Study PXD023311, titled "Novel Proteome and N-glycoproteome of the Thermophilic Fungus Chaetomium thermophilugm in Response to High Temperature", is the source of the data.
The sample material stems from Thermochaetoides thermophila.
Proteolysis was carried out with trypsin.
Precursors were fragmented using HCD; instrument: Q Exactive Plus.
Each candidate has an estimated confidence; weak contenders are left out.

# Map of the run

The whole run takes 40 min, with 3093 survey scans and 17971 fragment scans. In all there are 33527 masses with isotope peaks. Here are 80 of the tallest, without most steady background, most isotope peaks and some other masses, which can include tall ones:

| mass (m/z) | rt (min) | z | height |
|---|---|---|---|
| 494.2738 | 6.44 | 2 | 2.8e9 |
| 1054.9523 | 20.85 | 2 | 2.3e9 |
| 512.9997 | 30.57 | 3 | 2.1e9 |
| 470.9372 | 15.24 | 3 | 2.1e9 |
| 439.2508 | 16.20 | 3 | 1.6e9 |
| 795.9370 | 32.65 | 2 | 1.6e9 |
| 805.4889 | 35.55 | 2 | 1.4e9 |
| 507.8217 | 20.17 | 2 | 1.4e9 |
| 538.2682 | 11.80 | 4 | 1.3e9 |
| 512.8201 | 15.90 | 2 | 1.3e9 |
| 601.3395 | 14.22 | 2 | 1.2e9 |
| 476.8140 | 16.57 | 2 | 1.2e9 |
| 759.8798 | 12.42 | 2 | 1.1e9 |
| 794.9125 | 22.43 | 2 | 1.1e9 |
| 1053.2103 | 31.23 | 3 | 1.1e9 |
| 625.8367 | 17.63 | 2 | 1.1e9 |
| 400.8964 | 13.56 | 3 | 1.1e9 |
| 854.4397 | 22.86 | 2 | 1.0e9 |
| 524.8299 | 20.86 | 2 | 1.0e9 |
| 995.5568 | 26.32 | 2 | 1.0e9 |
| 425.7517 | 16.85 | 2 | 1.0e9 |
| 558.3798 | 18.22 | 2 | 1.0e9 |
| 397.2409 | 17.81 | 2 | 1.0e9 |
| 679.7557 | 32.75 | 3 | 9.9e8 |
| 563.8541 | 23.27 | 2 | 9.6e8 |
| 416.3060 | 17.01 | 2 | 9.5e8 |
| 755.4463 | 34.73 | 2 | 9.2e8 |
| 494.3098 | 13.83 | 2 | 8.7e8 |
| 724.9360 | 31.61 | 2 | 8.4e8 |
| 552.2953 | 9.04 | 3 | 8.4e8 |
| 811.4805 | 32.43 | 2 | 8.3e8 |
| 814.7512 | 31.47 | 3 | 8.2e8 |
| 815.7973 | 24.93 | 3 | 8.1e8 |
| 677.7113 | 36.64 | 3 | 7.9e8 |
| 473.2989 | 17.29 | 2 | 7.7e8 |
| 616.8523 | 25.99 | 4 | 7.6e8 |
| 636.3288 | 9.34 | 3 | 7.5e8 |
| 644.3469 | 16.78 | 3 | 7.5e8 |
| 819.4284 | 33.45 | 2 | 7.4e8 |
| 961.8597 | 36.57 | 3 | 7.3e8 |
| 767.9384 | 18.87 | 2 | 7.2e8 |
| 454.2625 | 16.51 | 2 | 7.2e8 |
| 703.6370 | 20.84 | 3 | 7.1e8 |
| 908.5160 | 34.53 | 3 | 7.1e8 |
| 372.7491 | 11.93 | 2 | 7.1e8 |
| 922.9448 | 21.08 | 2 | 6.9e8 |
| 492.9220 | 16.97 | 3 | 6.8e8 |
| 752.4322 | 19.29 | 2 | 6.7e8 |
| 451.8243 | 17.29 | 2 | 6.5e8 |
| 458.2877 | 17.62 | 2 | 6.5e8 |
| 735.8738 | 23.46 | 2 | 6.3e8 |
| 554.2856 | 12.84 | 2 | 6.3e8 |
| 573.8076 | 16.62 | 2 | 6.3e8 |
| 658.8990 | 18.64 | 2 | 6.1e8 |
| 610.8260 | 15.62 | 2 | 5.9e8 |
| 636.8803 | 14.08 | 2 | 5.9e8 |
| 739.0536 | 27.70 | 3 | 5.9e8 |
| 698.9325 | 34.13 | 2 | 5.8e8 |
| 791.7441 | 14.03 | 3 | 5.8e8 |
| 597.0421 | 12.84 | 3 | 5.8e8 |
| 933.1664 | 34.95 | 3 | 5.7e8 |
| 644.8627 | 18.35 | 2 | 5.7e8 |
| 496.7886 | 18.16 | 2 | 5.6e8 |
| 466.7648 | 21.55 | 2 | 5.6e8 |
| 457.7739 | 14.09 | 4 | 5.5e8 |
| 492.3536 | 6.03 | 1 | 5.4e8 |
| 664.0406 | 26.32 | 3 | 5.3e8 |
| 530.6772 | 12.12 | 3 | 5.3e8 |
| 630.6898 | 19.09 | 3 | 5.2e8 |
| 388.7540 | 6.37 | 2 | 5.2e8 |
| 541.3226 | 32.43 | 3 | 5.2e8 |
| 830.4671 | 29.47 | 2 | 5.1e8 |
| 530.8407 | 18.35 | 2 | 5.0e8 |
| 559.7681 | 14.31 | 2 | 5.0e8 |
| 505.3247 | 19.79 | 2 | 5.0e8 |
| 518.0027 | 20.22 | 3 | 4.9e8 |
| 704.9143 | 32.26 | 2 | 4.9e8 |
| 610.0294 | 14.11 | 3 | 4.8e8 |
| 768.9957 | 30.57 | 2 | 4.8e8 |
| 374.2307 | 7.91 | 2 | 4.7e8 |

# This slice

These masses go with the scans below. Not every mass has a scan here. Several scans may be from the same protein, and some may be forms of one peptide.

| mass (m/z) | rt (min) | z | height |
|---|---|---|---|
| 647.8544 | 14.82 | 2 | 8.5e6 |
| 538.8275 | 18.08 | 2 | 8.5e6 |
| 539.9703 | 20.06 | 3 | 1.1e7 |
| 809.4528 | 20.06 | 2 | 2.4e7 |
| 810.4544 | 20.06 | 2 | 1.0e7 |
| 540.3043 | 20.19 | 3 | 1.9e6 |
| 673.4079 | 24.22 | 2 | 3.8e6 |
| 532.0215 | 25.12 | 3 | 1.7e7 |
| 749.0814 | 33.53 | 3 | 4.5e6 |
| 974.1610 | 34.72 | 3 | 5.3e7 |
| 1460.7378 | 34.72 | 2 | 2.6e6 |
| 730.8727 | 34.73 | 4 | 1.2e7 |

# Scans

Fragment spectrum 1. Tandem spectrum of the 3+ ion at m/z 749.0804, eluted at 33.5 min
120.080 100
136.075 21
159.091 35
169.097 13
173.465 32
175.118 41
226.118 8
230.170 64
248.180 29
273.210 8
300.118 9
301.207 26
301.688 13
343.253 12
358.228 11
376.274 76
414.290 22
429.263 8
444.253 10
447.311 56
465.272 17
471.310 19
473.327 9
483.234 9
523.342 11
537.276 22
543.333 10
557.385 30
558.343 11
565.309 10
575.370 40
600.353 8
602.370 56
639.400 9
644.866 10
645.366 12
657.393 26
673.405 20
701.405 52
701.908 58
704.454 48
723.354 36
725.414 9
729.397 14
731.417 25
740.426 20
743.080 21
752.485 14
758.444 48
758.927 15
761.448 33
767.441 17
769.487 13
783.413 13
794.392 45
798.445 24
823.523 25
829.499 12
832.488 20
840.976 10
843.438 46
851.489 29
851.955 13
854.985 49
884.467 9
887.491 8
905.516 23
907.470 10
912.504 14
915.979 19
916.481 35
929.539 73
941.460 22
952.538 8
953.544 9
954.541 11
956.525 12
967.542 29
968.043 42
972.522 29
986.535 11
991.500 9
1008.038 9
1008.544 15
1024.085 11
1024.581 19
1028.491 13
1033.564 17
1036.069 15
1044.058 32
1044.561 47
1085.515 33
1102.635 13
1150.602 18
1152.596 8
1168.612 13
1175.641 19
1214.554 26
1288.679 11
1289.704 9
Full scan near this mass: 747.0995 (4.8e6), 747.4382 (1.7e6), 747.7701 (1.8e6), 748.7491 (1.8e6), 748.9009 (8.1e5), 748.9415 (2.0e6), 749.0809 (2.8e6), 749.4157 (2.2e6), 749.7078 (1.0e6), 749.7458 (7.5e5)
Identified fragments:
120.080  imm(F)
159.091  imm(W)
230.170  cleaved tag
343.253  b1
376.274  y1
447.311  y2
465.272  y6++
483.234  int(PAWQ)
557.385  b3
558.343  y3-NH3
575.370  y3
704.454  b4
761.448  y4
832.488  y5
851.489  b5
912.504  y6-NH3
929.539  y6
952.538  b6
953.544  b6 isotope
954.541  b6 2nd isotope
1150.602  b8-H2O
1168.612  b8
Shortlist:
  (tmt)-LTIFM(ox)TESFPAWQAK(tmt) picked at isotope +1 (confidence 0.90)
Protein: leucine--tRNA ligase (CTHT_0015400, G0S1Z5, Chaetomium thermophilum)

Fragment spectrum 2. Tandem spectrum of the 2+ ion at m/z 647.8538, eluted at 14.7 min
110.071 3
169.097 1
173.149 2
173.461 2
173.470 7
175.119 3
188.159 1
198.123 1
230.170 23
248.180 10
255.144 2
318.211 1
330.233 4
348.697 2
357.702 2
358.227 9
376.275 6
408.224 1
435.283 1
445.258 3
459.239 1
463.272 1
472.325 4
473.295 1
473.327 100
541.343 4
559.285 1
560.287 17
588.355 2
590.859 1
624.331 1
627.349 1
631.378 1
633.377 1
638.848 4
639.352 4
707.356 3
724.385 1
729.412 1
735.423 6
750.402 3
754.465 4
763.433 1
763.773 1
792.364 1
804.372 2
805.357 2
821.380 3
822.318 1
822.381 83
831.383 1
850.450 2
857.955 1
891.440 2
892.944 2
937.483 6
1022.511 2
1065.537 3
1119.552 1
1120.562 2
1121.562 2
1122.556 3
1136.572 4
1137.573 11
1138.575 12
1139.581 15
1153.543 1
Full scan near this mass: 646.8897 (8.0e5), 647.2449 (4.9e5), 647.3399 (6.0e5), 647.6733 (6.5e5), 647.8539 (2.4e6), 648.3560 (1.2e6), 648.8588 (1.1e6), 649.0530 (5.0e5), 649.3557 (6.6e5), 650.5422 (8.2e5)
Identified fragments:
230.170  cleaved tag
330.233  a1
358.227  b1
376.275  y1
445.258  b2
473.327  y2
560.287  b3
588.355  y3
638.848  precursor-H2O++
639.352  precursor-H2O++ isotope
707.356  b4
735.423  y4
804.372  b5-H2O
805.357  b5-NH3
822.381  b5
850.450  y5
937.483  y6
Shortlist:
  (tmt)-QSDFDPK(tmt) (confidence 0.99)
Protein: leucine--tRNA ligase (CTHT_0015400, G0S1Z5, Chaetomium thermophilum)

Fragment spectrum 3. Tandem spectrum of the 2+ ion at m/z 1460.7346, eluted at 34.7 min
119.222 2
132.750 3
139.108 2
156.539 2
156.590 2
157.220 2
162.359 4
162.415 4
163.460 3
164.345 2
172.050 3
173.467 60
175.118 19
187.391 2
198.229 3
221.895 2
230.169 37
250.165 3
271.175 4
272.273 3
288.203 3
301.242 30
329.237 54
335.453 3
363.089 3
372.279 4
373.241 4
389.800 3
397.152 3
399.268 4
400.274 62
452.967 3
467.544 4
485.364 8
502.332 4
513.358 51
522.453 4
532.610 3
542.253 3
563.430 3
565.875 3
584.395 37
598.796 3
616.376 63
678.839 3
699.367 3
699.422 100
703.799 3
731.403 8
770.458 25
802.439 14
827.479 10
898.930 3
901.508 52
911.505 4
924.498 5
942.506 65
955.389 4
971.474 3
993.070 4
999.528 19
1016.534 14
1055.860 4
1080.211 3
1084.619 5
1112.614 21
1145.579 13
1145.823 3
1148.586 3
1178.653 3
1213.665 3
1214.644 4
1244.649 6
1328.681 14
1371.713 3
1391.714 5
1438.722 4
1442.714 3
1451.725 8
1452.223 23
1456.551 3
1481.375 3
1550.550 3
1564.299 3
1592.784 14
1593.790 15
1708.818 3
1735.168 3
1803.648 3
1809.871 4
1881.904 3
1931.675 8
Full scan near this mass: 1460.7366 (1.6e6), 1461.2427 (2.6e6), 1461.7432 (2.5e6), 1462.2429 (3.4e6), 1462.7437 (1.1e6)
Identified fragments:
175.118  y1
230.169  cleaved tag
271.175  y2-NH3
288.203  y2
301.242  a1
329.237  b1
372.279  a2
400.274  b2
485.364  a3
502.332  y4
513.358  b3
584.395  b4
616.376  y5
699.422  b5
731.403  y6
770.458  b6
802.439  y7
827.479  b7
901.508  y8
924.498  b8-H2O
942.506  b8
999.528  b9
1016.534  y9
1084.619  a10
1112.614  b10
1145.579  y10
1213.665  b11
1244.649  y11
1328.681  b12
1391.714  y12
1451.725  precursor-H2O++
1452.223  precursor-NH3++
1592.784  y14
1593.790  y14 isotope
Shortlist:
  (tmt)-VALADAGDGITDSNFVEDVADNTILR (confidence 0.99)
Protein: leucine--tRNA ligase (CTHT_0015400, G0S1Z5, Chaetomium thermophilum)

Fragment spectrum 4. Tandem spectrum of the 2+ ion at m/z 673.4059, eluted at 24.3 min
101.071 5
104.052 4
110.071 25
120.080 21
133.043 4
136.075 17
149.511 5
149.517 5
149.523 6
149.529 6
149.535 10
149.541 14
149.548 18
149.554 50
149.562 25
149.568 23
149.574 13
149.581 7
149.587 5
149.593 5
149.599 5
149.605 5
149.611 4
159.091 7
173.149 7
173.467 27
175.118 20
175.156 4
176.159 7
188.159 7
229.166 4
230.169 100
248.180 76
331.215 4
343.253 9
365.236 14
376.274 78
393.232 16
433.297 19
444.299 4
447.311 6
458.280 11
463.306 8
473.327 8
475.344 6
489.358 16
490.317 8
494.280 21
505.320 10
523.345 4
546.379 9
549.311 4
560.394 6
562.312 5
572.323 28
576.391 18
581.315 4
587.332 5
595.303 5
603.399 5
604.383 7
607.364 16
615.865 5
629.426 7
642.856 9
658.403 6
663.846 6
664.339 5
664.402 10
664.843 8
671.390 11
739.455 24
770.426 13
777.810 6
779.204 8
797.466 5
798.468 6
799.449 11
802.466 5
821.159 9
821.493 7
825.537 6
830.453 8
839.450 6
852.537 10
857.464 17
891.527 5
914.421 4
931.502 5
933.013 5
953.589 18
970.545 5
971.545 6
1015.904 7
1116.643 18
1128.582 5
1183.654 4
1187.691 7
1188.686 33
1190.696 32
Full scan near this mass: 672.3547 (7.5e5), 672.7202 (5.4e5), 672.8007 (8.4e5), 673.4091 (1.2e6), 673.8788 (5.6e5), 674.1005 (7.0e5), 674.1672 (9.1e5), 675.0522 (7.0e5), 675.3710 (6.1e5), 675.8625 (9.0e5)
Identified fragments:
136.075  imm(Y)
230.169  cleaved tag
365.236  a1
376.274  y1
393.232  b1
489.358  y2
494.280  b2
576.391  y3
607.364  b3
664.402  precursor-H2O++
739.455  y4
770.426  b4
839.450  b5-H2O
852.537  y5
857.464  b5
953.589  y6
970.545  b6
971.545  b6 isotope
Shortlist:
  (tmt)-YTIYSIK(tmt) (confidence 0.99)
Protein: leucine--tRNA ligase (CTHT_0015400, G0S1Z5, Chaetomium thermophilum)

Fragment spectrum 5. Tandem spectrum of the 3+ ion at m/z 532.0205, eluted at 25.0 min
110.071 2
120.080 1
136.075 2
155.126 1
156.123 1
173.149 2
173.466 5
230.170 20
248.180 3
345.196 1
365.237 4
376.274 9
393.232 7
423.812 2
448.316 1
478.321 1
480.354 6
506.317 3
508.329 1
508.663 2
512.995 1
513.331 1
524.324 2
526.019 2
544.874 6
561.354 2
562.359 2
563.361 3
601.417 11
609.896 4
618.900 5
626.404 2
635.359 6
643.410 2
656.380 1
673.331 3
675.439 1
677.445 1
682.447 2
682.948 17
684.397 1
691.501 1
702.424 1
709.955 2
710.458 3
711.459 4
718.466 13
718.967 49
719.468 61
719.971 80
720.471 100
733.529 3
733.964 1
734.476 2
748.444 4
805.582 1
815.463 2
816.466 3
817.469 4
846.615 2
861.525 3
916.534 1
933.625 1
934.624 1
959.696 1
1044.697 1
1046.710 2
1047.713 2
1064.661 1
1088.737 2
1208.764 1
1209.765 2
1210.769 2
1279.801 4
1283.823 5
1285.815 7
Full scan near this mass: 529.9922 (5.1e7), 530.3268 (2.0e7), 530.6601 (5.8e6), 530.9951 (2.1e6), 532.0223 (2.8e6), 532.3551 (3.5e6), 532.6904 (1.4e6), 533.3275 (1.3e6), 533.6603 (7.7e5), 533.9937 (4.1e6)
Identified fragments:
136.075  imm(Y)
230.170  cleaved tag
365.237  a1
376.274  y1
393.232  b1
423.812  y3++
478.321  a2
480.354  y4++
506.317  b2
526.019  precursor-H2O+++
544.874  y5++
601.417  y6++
609.896  b6++
635.359  b3
733.529  y2
748.444  b4
846.615  y3
861.525  b5
959.696  y4
1088.737  y5
Shortlist:
  (tmt)-YIELLK(tmt)K(tmt) (confidence 0.90)
Protein: leucine--tRNA ligase (CTHT_0015400, G0S1Z5, Chaetomium thermophilum)

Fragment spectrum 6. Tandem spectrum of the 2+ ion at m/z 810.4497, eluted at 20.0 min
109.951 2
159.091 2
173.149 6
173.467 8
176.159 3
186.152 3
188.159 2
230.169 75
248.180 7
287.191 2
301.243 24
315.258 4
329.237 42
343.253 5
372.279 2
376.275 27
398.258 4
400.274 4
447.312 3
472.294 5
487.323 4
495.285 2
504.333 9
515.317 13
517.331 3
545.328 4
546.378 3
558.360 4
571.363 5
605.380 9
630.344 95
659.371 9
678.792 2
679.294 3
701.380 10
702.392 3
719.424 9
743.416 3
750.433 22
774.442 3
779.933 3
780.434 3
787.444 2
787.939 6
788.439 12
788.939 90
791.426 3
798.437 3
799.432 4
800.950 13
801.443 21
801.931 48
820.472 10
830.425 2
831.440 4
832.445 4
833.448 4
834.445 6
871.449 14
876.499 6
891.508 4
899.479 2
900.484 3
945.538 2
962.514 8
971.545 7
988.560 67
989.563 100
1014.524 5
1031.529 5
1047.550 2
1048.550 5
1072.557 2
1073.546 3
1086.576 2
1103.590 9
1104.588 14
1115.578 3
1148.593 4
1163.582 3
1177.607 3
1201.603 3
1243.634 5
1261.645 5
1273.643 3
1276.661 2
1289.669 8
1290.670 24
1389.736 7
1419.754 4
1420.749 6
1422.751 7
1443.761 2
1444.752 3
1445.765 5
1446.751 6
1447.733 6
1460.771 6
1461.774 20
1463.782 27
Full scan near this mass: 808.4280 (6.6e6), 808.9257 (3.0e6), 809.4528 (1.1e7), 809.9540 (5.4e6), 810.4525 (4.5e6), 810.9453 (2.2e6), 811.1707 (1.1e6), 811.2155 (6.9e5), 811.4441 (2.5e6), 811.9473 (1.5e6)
Identified fragments:
159.091  imm(W)
230.169  cleaved tag
301.243  a1
329.237  b1
376.275  y1
487.323  a2
504.333  y2
515.317  b2
605.380  y3
630.344  b3
702.392  y4-NH3
719.424  y4
798.437  b5
820.472  y5
891.508  y6
899.479  b6
900.484  b6 isotope
988.560  y7
989.563  y7 isotope
1103.590  y8
1104.588  y8 isotope
1289.669  y9
1290.670  y9 isotope
Shortlist:
  (tmt)-VWDPATNTQK(tmt) picked at isotope +2 (confidence 0.90)
Protein: leucine--tRNA ligase (CTHT_0015400, G0S1Z5, Chaetomium thermophilum)

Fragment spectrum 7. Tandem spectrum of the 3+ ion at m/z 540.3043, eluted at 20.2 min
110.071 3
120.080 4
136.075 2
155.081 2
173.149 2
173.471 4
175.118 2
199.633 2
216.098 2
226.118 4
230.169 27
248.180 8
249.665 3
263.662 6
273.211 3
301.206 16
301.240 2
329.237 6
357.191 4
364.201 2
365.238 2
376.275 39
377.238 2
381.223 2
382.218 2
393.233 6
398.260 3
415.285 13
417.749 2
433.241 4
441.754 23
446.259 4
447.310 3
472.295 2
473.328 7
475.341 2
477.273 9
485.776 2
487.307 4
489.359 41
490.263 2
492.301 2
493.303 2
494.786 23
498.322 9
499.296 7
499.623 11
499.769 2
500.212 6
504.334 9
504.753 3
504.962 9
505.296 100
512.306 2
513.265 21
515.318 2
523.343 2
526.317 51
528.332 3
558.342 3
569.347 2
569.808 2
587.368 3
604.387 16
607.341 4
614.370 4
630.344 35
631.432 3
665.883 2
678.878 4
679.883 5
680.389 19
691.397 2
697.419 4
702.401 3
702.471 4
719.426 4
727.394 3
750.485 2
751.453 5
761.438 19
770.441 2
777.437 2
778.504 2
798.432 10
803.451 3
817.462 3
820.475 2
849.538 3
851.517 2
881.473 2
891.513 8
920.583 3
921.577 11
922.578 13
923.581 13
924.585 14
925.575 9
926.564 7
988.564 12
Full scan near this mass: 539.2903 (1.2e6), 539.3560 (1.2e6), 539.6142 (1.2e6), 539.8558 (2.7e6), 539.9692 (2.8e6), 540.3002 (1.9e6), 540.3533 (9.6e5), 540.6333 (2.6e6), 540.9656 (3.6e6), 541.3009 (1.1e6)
Identified fragments:
230.169  cleaved tag
301.240  a1
329.237  b1
376.275  y1
446.259  y6++
485.776  y7-H2O++
487.307  y2-NH3
494.786  y7++
504.334  y2
515.318  b2
587.368  y3-H2O
630.344  b3
702.401  y4-NH3
719.426  y4
727.394  b4
770.441  a5
798.432  b5
803.451  y5-NH3
820.475  y5
881.473  b6-H2O
891.513  y6
988.564  y7
Shortlist:
  (tmt)-VWDPATNTQK(tmt) picked at isotope +1 (confidence 0.99)
Protein: leucine--tRNA ligase (CTHT_0015400, G0S1Z5, Chaetomium thermophilum)

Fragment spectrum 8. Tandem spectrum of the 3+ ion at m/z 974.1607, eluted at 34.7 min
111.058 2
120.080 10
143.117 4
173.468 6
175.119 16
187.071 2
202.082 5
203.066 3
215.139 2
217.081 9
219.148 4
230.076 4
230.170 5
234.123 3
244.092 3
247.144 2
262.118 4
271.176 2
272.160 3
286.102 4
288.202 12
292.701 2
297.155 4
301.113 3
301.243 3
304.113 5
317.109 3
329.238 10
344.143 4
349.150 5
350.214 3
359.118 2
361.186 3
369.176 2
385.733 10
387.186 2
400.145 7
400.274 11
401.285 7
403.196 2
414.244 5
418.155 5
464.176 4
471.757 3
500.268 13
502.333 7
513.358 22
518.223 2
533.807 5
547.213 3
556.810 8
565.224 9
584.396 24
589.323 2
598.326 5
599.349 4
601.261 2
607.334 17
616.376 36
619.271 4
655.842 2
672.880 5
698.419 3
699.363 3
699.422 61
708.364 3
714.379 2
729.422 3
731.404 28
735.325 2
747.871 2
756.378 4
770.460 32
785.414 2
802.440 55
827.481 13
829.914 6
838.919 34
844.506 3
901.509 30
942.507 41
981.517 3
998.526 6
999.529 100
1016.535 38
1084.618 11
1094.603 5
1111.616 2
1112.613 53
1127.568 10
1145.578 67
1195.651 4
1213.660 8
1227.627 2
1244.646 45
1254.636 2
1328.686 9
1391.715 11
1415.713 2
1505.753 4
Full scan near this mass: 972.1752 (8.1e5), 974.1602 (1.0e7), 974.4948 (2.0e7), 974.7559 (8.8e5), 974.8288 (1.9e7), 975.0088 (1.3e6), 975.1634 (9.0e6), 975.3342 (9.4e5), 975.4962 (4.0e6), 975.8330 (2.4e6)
The same neutral mass as scan 3, at another charge and at about the same time. Recurring here: that scan's y5, y6, y7, y8, y9, y10, y11 and y12.
Identified fragments:
120.080  imm(F)
175.119  y1
187.071  int(AD)
202.082  int(SN)
203.066  int(DS)
215.139  int(IT)
217.081  int(TD)
219.148  int(FV-CO)
230.076  int(DN)
230.170  cleaved tag
234.123  int(NF-CO)
244.092  int(DAG)
247.144  int(FV)
262.118  int(NF)
271.176  y2-NH3
272.160  int(GIT)
286.102  int(TDS-H2O)
288.202  y2
301.113  int(ADN)
301.243  a1
304.113  int(TDS)
317.109  int(DSN)
329.238  b1
344.143  int(VED)
349.150  int(SNF)
359.118  int(DAGD)
361.186  int(NFV)
387.186  int(DGIT)
400.274  b2
401.285  y3
418.155  int(TDSN)
464.176  int(DSNF)
502.333  y4
513.358  b3
584.396  b4
599.349  y5-NH3
616.376  y5
699.422  b5
714.379  y6-NH3
731.404  y6
770.460  b6
785.414  y7-NH3
802.440  y7
827.481  b7
901.509  y8
942.507  b8
981.517  b9-H2O
998.526  y9-H2O
999.529  b9
1016.535  y9
1084.618  a10
1094.603  b10-H2O
1112.613  b10
1127.568  y10-H2O
1145.578  y10
1195.651  b11-H2O
1213.660  b11
1227.627  y11-NH3
1244.646  y11
1328.686  b12
1391.715  y12
1415.713  b13
1505.753  y13
Shortlist:
  (tmt)-VALADAGDGITDSNFVEDVADNTILR (confidence 0.99)
Protein: leucine--tRNA ligase (CTHT_0015400, G0S1Z5, Chaetomium thermophilum)

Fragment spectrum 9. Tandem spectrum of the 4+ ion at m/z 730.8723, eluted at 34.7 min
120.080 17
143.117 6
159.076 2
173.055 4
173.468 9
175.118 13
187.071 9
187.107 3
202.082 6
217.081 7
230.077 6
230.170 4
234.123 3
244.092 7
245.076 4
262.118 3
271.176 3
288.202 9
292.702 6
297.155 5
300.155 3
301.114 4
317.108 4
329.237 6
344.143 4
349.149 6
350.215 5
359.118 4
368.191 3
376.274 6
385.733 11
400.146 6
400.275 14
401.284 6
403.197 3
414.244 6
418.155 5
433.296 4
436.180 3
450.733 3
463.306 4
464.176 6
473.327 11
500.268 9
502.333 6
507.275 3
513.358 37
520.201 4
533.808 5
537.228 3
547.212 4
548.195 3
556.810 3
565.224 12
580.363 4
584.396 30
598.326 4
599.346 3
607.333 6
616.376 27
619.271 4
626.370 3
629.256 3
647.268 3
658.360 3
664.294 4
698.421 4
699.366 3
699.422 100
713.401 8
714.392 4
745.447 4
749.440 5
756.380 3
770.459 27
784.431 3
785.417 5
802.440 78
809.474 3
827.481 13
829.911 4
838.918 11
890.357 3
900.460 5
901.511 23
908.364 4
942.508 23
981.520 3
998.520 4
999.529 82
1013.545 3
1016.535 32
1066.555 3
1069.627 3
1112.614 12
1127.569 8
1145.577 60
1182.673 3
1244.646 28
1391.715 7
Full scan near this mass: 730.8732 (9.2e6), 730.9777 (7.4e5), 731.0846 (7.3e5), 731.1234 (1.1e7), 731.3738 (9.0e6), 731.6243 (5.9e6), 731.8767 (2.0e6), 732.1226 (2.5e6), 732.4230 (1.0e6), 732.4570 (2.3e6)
Same neutral mass as scan 8, at another charge and at about the same time. Recurring here: scan 8's y4, y5, y7, y8, y9, y10, y11 and y12.
Identified fragments:
120.080  imm(F)
159.076  int(AD-CO)
173.055  int(GD)
175.118  y1
187.071  int(AD)
202.082  int(SN)
217.081  int(TD)
230.077  int(DN)
230.170  cleaved tag
234.123  int(NF-CO)
244.092  int(DAG)
245.076  int(ED)
262.118  int(NF)
271.176  y2-NH3
288.202  y2
300.155  int(LAD)
301.114  int(ADN)
317.108  int(DSN)
329.237  b1
344.143  int(VED)
349.149  int(SNF)
359.118  int(DAGD)
400.275  b2
401.284  y3
418.155  int(TDSN)
464.176  int(DSNF)
502.333  y4
513.358  b3
584.396  b4
599.346  y5-NH3
616.376  y5
699.422  b5
770.459  b6
784.431  y7-H2O
785.417  y7-NH3
802.440  y7
809.474  b7-H2O
827.481  b7
901.511  y8
942.508  b8
981.520  b9-H2O
998.520  y9-H2O
999.529  b9
1016.535  y9
1112.614  b10
1127.569  y10-H2O
1145.577  y10
1244.646  y11
1391.715  y12
Shortlist:
  (tmt)-VALADAGDGITDSNFVEDVADNTILR (confidence 0.99)
Protein: leucine--tRNA ligase (CTHT_0015400, G0S1Z5, Chaetomium thermophilum)

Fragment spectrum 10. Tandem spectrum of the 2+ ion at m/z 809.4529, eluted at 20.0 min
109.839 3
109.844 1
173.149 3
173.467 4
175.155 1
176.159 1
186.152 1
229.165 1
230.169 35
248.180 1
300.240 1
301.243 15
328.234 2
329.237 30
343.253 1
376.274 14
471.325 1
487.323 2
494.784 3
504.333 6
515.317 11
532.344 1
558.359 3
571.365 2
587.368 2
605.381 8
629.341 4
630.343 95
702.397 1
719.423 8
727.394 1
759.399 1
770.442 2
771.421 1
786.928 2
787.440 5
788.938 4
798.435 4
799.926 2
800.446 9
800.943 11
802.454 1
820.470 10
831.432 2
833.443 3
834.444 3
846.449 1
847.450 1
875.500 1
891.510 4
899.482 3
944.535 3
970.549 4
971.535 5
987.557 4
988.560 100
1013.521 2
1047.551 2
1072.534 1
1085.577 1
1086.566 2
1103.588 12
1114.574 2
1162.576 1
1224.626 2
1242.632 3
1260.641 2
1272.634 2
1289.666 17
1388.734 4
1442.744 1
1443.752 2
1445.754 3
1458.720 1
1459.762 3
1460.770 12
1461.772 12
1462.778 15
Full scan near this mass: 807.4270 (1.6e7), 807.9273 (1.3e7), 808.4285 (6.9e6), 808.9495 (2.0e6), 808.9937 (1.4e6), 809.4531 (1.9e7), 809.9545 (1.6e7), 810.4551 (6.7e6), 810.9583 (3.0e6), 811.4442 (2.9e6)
Identified fragments:
230.169  cleaved tag
301.243  a1
329.237  b1
376.274  y1
487.323  a2
494.784  y7++
504.333  y2
515.317  b2
587.368  y3-H2O
605.381  y3
630.343  b3
702.397  y4-NH3
719.423  y4
727.394  b4
770.442  a5
798.435  b5
800.446  precursor-H2O++
800.943  precursor-NH3++
802.454  y5-H2O
820.470  y5
891.510  y6
899.482  b6
970.549  y7-H2O
971.535  y7-NH3
988.560  y7
1013.521  b7
1085.577  y8-H2O
1086.566  y8-NH3
1103.588  y8
1114.574  b8
1224.626  b9-H2O
1242.632  b9
1272.634  y9-NH3
1289.666  y9
Shortlist:
  (tmt)-VWDPATNTQK(tmt) (confidence 0.99)
Protein: leucine--tRNA ligase (CTHT_0015400, G0S1Z5, Chaetomium thermophilum)

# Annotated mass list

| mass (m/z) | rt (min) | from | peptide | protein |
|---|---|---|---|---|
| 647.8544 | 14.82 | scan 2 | (tmt)-QSDFDPK(tmt) | leucine--tRNA ligase (G0S1Z5) |
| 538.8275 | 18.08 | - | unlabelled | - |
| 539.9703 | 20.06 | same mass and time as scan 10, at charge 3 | (tmt)-VWDPATNTQK(tmt) | leucine--tRNA ligase (G0S1Z5) |
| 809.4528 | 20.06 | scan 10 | (tmt)-VWDPATNTQK(tmt) | leucine--tRNA ligase (G0S1Z5) |
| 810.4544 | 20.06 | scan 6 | (tmt)-VWDPATNTQK(tmt) picked at isotope +2 | leucine--tRNA ligase (G0S1Z5) |
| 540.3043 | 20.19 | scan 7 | (tmt)-VWDPATNTQK(tmt) picked at isotope +1 | leucine--tRNA ligase (G0S1Z5) |
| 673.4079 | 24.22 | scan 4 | (tmt)-YTIYSIK(tmt) | leucine--tRNA ligase (G0S1Z5) |
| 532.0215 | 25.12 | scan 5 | (tmt)-YIELLK(tmt)K(tmt) | leucine--tRNA ligase (G0S1Z5) |
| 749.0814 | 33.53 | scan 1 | (tmt)-LTIFM(ox)TESFPAWQAK(tmt) picked at isotope +1 | leucine--tRNA ligase (G0S1Z5) |
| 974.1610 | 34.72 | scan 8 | (tmt)-VALADAGDGITDSNFVEDVADNTILR | leucine--tRNA ligase (G0S1Z5) |
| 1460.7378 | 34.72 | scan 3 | (tmt)-VALADAGDGITDSNFVEDVADNTILR | leucine--tRNA ligase (G0S1Z5) |
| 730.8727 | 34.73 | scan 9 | (tmt)-VALADAGDGITDSNFVEDVADNTILR | leucine--tRNA ligase (G0S1Z5) |

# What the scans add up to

- Scans 1, 2, 3, 4, 5, 6, 7, 8, 9 and 10: 6 peptides of leucine--tRNA ligase (CTHT_0015400, G0S1Z5, Chaetomium thermophilum). These scans cover residues 268-274, 778-803, 965-971 and 976-1007 of its 1121 residues.